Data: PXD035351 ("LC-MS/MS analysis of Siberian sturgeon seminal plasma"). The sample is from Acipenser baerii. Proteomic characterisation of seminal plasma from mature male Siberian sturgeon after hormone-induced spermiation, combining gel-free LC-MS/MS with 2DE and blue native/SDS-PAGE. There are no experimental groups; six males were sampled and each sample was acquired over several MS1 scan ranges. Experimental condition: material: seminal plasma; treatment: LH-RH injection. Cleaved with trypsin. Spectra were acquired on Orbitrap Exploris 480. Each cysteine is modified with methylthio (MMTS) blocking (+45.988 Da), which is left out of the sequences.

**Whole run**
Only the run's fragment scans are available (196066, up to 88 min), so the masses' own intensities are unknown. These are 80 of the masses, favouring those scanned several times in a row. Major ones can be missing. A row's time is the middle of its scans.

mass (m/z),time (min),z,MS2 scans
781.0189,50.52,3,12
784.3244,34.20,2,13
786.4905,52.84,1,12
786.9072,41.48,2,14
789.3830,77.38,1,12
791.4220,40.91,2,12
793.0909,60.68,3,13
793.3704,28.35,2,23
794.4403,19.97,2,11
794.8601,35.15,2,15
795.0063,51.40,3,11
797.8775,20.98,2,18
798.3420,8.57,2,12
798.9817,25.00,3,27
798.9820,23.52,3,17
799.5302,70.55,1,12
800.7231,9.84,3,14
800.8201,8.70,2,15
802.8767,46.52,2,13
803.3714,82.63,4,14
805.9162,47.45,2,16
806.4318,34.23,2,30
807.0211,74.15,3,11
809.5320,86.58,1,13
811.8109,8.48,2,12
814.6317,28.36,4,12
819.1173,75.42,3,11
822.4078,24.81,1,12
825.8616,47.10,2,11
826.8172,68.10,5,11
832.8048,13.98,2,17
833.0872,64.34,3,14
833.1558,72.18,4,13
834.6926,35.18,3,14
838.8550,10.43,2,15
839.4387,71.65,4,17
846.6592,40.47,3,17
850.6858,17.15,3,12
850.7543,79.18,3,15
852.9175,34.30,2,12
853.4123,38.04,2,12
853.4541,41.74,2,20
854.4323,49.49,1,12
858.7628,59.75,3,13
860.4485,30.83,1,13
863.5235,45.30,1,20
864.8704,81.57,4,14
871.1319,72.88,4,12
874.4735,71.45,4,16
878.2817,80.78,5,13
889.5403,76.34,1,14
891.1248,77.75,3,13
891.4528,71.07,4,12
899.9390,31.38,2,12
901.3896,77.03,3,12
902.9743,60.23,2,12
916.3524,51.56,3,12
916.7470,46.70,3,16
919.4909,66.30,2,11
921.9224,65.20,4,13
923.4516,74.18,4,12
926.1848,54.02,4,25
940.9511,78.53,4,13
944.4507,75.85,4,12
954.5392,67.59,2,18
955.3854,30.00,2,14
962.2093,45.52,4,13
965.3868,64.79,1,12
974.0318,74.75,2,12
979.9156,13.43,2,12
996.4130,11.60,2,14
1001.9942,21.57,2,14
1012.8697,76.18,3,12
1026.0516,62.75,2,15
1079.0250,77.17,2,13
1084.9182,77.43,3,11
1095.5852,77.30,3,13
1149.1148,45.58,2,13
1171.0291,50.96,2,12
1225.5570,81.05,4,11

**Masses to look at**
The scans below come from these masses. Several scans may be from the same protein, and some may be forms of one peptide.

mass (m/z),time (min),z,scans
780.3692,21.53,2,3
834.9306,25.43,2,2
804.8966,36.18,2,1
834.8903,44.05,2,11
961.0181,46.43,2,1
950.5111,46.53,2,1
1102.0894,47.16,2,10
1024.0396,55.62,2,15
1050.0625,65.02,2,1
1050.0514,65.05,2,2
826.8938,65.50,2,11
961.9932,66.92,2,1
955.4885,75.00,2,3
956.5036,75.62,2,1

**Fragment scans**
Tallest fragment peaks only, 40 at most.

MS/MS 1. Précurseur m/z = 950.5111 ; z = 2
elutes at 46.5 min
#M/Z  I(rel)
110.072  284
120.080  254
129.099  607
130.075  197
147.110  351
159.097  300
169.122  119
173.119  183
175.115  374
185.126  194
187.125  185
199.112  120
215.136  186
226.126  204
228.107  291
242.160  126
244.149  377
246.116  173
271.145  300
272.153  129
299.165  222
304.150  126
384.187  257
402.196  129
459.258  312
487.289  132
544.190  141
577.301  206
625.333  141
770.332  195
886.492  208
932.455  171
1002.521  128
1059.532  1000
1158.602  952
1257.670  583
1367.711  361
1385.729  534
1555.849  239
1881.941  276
Matched peaks: y10 (1059.532), y11 (1158.602), y12 (1257.670), y13 (1385.729), y13-H2O (1367.711), y1 (147.110), y4 (459.258), b5-H2O (384.187), y15 (1555.849), b7-H2O (625.333), b5 (402.196), y9 (1002.521)
Peptide matches:
1. TGSVGIQVVGDDLTVTNPK | 0.99

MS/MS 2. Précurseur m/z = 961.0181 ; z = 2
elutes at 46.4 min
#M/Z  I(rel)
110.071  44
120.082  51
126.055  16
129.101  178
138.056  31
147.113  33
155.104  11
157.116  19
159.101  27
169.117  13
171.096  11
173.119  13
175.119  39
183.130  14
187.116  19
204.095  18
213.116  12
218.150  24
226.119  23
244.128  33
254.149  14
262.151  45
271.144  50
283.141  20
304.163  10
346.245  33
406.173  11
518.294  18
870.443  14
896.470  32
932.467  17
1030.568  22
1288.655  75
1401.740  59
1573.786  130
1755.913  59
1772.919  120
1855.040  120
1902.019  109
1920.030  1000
Matched peaks: y1-H2O (129.101), b13 (1573.786), b15 (1772.919), b10 (1288.655), b11 (1401.740), y1 (147.113), y3 (346.245), y2 (218.150), b8 (1030.568), y5 (518.294), b3 (406.173)
Peptide matches:
1. YNQLLRIEEELGDKAK isolated at M+2 | 0.90

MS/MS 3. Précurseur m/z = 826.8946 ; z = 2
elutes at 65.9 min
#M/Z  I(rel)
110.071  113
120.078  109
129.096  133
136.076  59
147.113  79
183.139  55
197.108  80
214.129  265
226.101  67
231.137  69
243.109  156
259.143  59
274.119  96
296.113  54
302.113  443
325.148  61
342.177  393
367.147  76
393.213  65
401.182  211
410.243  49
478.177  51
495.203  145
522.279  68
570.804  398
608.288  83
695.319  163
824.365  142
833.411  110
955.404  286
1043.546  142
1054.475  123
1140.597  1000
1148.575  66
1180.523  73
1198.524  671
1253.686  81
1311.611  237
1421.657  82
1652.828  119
Matched peaks: y11 (1198.524), b3 (342.177), y8 (955.404), y12 (1311.611), y6 (695.319), int. NQ (243.109), y4 (495.203), y7 (824.365), y9 (1054.475), y5 (608.288), y13-H2O (1421.657), y1 (147.113), y3 (367.147), y11-H2O (1180.523), b3-NH3 (325.148), y2 (296.113), y4-NH3 (478.177)
Peptide matches:
1. VNQIGSVMESIQACK | 0.99

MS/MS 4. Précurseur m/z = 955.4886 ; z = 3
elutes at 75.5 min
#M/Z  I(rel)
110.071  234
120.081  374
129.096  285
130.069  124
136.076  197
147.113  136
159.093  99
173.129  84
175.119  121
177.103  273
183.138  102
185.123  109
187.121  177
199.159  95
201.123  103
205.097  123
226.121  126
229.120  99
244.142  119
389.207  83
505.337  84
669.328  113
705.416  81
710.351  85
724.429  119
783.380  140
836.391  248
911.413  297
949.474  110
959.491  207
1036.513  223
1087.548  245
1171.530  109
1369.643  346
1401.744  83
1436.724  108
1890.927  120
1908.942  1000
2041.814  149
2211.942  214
Matched peaks: y10 (1087.548), Imm-H (110.071), y9 (959.491), b13^2 (783.380), y1 (175.119), b11^2 (669.328), b12 (1436.724), Imm-W (159.093), b12-NH3^2 (710.351)
Peptide matches:
1. AWHENKLTEVEVEVIQNTEALQGAR | 0.90

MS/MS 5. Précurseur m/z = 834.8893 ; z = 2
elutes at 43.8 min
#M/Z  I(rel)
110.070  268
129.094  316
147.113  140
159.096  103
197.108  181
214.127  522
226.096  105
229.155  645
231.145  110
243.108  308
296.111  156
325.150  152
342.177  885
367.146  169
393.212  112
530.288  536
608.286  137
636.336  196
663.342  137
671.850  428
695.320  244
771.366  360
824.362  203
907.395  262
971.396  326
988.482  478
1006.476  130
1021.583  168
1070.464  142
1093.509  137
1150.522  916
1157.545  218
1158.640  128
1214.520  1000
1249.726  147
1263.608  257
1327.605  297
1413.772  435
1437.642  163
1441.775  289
Relative to scan 3, the neutral mass is about 15.99 Da heavier. Recurring here: that scan's b3, y1, y2, y3, y5, y6 and y7. Moved by the same mass: scan 3's y8 to 971.396, y9 to 1070.464, y11 to 1214.520, y12 to 1327.605.
Matched peaks: y11 (1214.520), y11-CH4SO (1150.522), b3 (342.177), y8 (971.396), y12 (1327.605), y8-CH4SO (907.395), y12-CH4SO (1263.608), y6 (695.320), b11-NH3 (1157.545), y7 (824.362), y3 (367.146), y13-H2O (1437.642), y2 (296.111), b3-NH3 (325.150), y9 (1070.464), y1 (147.113), y5 (608.286)
Peptide matches:
1. VNQIGSVM(+15.99)ESIQACK | 0.99

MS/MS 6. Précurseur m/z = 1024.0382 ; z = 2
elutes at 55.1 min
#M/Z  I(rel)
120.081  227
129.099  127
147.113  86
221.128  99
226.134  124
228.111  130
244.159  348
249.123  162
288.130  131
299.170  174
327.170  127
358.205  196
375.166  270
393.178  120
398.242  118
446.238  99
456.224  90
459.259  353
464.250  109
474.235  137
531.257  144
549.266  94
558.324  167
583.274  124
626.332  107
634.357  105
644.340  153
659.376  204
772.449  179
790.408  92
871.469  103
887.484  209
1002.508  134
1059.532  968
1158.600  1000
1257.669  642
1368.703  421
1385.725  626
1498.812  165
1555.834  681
Against scan 1, the neutral mass is about 147.05 Da heavier. The peaks in common include that scan's y1, y4, y9, y10, y11, y12, y13 and y15.
Matched peaks: y11 (1158.600), y10 (1059.532), y15 (1555.834), y12 (1257.669), y13 (1385.725), y13-NH3 (1368.703), y4 (459.259), b4-H2O (375.166), Imm-F (120.081), y8 (887.484), y6 (659.376), y3 (358.205), y7 (772.449), int. GIQ (299.170), y5 (558.324), y14 (1498.812), b2 (249.123), b7-H2O (644.340), b6-H2O (531.257), b5-H2O (474.235), y9 (1002.508), b3-H2O (288.130), b4 (393.178), int. VGIQ (398.242), y17^2 (871.469), a2 (221.128), b6 (549.266), b8 (790.408), y1 (147.113)
Peptide matches:
1. FTGSVGIQVVGDDLTVTNPK | 0.99

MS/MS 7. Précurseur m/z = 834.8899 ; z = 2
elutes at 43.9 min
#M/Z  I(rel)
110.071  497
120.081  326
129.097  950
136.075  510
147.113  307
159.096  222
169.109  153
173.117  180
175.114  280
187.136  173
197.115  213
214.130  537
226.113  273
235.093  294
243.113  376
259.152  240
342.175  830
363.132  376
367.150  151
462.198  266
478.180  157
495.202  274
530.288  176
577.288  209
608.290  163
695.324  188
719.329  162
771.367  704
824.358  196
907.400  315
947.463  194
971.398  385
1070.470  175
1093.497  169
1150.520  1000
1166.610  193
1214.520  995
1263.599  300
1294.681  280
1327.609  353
Same precursor as scan 5 and at about the same time. Recurring here: that scan's y3, y5, y6, y7, y8, y9, y11 and y12.
Matched peaks: y11-CH4SO (1150.520), y11 (1214.520), b3 (342.175), y8 (971.398), y12 (1327.609), y8-CH4SO (907.400), y1 (147.113), y4 (495.202), y7 (824.358), y6 (695.324), y9 (1070.470), y10-CH4SO (1093.497), y5 (608.290), y13-H2O^2 (719.329), y4-NH3 (478.180), y3 (367.150)
Peptide matches:
1. VNQIGSVM(+15.99)ESIQACK | 0.99

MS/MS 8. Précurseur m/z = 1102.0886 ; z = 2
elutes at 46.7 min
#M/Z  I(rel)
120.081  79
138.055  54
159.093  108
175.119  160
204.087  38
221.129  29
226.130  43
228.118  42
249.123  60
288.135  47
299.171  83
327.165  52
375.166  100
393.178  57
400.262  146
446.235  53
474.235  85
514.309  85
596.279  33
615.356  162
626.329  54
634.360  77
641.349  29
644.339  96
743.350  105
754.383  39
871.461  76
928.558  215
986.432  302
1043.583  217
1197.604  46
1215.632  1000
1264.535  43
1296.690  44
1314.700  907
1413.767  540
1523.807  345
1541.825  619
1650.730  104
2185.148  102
Against scan 6, the neutral mass is about 156.10 Da heavier. Recurring here: scan 6's b2 and b4. Moved by the same mass: scan 6's y3 to 514.309 (y4 here), y4 to 615.356 (y5 here), y7 to 928.558 (y8 here), y8 to 1043.583 (y9 here), y10 to 1215.632 (y11 here).
Matched peaks: y11 (1215.632), y12 (1314.700), y14 (1541.825), y13 (1413.767), y14-H2O (1523.807), y9 (1043.583), y8 (928.558), y5 (615.356), y1 (175.119), y3 (400.262), b4-H2O (375.166), b7-H2O (644.339), b5-H2O (474.235), y4 (514.309), int. GIQ (299.171), Imm-F (120.081), b9-H2O (871.461), b2 (249.123), b4 (393.178), b3-H2O (288.135), y12-H2O (1296.690), a2 (221.129)
Peptide matches:
1. FTGSVGIQVVGDDLTVTNPKR | 0.99

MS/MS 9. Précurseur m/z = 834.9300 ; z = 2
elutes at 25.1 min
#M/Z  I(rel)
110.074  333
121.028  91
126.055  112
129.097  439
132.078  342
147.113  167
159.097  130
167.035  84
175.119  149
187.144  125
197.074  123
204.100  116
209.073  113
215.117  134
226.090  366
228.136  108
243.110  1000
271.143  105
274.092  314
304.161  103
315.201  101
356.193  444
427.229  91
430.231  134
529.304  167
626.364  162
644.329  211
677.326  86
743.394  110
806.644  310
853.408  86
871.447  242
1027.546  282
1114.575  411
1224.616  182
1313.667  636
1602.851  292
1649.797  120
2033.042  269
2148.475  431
Matched peaks: b2 (243.110), y13 (1313.667), b3 (356.193), y11 (1114.575), y10 (1027.546), y8 (871.447), y6 (644.329), y12-H2O (1224.616), y5 (529.304), y1 (147.113), y4 (430.231), a2 (215.117), y7 (743.394), int. VQ (228.136), y3 (315.201), b4 (427.229)
Peptide matches:
1. NQIAQSGVQVDVDAPK | 0.99

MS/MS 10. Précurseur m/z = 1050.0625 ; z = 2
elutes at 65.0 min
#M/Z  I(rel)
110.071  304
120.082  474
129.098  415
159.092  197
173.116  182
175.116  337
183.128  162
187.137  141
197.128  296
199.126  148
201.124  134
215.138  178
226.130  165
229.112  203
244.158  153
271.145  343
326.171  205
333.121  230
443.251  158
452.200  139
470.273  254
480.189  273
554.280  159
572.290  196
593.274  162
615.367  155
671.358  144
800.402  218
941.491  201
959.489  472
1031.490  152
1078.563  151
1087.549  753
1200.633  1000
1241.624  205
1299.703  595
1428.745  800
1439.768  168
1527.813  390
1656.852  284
Relative to scan 4, the neutral mass is about 765.33 Da lighter. Recurring here: that scan's y1, y9 and y10.
Matched peaks: y11 (1200.633), y13 (1428.745), y10 (1087.549), y12 (1299.703), y9 (959.489), y14 (1527.813), y1 (175.116), b2-H2O (197.128), y15 (1656.852), b7 (800.402), b3-H2O (326.171), y9-H2O (941.491), b5 (572.290), b2 (215.138), b5-H2O (554.280), b4 (443.251), b6 (671.358)
Peptide matches:
1. LTEVEVEVIQNTEALQGAR | 0.90

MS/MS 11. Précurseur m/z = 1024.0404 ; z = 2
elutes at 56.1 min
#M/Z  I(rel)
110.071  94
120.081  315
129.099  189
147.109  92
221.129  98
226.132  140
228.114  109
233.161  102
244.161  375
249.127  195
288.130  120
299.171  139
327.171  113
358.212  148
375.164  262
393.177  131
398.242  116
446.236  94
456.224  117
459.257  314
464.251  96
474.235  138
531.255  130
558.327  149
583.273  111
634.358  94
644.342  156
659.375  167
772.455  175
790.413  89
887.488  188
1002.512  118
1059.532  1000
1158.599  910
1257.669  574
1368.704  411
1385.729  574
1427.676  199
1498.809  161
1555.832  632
Same precursor as scan 6. The peaks in common include scan 6's y8, y9, y10, y11, y12, y13, y14 and y15.
Matched peaks: y10 (1059.532), y11 (1158.599), y15 (1555.832), y12 (1257.669), y13 (1385.729), y13-NH3 (1368.704), y2 (244.161), Imm-F (120.081), y4 (459.257), b4-H2O (375.164), b2 (249.127), y8 (887.488), y7 (772.455), y6 (659.375), y14 (1498.809), b7-H2O (644.342), y5 (558.327), y3 (358.212), int. GIQ (299.171), b5-H2O (474.235), b4 (393.177), b6-H2O (531.255), b3-H2O (288.130), y9 (1002.512), int. VGIQ (398.242), a2 (221.129), b8 (790.413)
Peptide matches:
1. FTGSVGIQVVGDDLTVTNPK | 0.99

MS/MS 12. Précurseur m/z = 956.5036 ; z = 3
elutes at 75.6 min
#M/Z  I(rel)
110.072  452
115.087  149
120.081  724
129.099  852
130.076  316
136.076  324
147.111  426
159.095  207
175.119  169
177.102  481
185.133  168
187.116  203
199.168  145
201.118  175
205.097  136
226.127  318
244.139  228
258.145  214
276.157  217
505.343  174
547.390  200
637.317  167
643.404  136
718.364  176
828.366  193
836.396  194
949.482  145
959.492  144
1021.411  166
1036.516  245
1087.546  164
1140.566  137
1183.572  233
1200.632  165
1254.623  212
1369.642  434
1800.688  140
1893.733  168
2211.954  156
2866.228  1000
Matched peaks: Imm-H (110.072), y1 (175.119), y11 (1200.632), y10 (1087.546), parent-H2O^3 (949.482), y9 (959.492)
Peptide matches:
1. AWHENKLTEVEVEVIQNTEALQGAR isolated at M+3 | 0.55
2. another sequence or form | 0.45

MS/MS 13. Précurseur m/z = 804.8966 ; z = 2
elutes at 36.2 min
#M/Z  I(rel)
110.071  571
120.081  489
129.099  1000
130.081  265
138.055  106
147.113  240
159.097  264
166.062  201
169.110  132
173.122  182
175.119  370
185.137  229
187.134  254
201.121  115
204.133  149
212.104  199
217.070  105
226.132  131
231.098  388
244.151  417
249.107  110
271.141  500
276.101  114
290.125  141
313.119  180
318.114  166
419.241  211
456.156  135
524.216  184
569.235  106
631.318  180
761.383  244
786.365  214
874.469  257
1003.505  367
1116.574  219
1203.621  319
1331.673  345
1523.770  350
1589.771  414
Matched peaks: y1 (175.119), y8 (1003.505), y11 (1331.673), y10 (1203.621), y7 (874.469), y6 (761.383), y9 (1116.574), b2-CH4SO (212.104), b2 (276.101)
Peptide matches:
1. QM(+15.99)QSLEIELESQR isolated at M+2 | 0.99

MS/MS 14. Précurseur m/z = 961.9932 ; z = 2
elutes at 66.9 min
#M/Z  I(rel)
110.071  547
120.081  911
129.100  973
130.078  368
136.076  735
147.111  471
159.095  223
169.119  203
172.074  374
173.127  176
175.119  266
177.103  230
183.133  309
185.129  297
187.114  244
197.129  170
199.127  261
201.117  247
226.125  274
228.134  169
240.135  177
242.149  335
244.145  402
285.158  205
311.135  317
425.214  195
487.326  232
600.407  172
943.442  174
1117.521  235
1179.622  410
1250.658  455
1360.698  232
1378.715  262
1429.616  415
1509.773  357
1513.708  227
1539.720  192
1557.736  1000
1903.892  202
Matched peaks: Imm-Y (136.076), y1 (147.111), y11 (1250.658), y10 (1179.622), b2 (172.074), y13 (1509.773), y12 (1378.715), y4 (487.326), y12-H2O (1360.698), b3 (285.158), y5 (600.407)
Peptide matches:
1. GNIQMQASEYEALLNIK isolated at M+1 | 0.99

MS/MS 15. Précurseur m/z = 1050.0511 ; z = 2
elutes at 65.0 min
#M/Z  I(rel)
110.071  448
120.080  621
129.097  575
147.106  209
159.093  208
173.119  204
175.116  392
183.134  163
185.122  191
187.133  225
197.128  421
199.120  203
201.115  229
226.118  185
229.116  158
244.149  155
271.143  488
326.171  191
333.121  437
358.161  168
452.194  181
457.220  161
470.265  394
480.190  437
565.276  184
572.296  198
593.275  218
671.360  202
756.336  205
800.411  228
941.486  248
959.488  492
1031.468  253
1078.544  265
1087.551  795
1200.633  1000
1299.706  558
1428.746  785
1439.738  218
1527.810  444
The same precursor as scan 10 and at about the same time. Recurring here: that scan's b7, y1, y9, y10, y11, y12, y13 and y14.
Matched peaks: y11 (1200.633), y10 (1087.551), y13 (1428.746), y12 (1299.706), y9 (959.488), y14 (1527.810), b2-H2O (197.128), y1 (175.116), y9-H2O (941.486), b7 (800.411), b6 (671.360), b5 (572.296), b3-H2O (326.171), int. EVE (358.161)
Peptide matches:
1. LTEVEVEVIQNTEALQGAR | 0.90

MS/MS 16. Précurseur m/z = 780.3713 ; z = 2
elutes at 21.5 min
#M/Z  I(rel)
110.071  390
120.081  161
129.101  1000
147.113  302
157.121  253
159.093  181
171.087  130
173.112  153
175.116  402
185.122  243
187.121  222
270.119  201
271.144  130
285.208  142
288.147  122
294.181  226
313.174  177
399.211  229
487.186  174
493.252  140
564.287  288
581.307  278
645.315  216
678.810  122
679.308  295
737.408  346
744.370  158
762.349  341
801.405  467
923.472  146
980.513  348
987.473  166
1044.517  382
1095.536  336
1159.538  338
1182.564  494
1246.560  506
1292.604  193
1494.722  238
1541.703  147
Matched peaks: y11 (1246.560), y11-CH4SO (1182.564), y7 (801.405), y1 (175.116), Imm-H (110.071), y9 (1044.517), y9-CH4SO (980.513), y7-CH4SO (737.408), y10 (1159.538), y10-CH4SO (1095.536), y12-NH3^2 (679.308), y3 (399.211), y5 (645.315), Imm-W (159.093), y8 (987.473), y6 (744.370), y12-H2O^2 (678.810)
Peptide matches:
1. LAQSN(+0.98)GWGVM(+15.99)VSHR isolated at M+1 | 0.80
2. LAQ(+0.98)SN(+0.98)GWGVM(+15.99)VSHR | 0.05
The 1 Da shift has two readings: isotope or deamidation.

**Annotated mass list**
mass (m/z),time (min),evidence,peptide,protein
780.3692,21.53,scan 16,LAQSN(+0.98)GWGVM(+15.99)VSHR isolated at M+1 (uncertain),ENO3
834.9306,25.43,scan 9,NQIAQSGVQVDVDAPK,krt18 (or a close relative)
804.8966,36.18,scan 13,QM(+15.99)QSLEIELESQR isolated at M+2,krt18 (or a close relative)
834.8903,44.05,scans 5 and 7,VNQIGSVM(+15.99)ESIQACK,ENO3
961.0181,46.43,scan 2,YNQLLRIEEELGDKAK isolated at M+2,ENO3
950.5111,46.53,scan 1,TGSVGIQVVGDDLTVTNPK,ENO3
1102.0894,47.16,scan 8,FTGSVGIQVVGDDLTVTNPKR,ENO3
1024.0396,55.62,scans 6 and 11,FTGSVGIQVVGDDLTVTNPK,ENO3
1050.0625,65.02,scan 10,LTEVEVEVIQNTEALQGAR,krt18 (or a close relative)
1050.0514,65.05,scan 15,LTEVEVEVIQNTEALQGAR,krt18 (or a close relative)
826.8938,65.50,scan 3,VNQIGSVMESIQACK,ENO3
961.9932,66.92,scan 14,GNIQMQASEYEALLNIK isolated at M+1,krt18 (or a close relative)
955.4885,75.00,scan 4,AWHENKLTEVEVEVIQNTEALQGAR,krt18 (or a close relative)
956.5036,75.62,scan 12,AWHENKLTEVEVEVIQNTEALQGAR isolated at M+3 (uncertain),"krt18 (or a close relative), if the peptide is right"

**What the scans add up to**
- Scans 1, 2, 3, 5, 6, 7, 8, 11 and 16: 6 peptides of phosphopyruvate hydratase (ENO3, A0AAD8CMU5, Acipenser oxyrinchus). These scans cover residues 307-327, 344-372 and 407-422 of its 434 residues.
- Scans 4, 9, 10, 13, 14 and 15: 5 peptides of Keratin, type I cytoskeletal 18 (krt18, Q7SYF8, Acipenser baerii). These scans cover residues 231-246, 274-298, 307-319 and 359-375 of its 435 residues. Scan 12 may belong here too.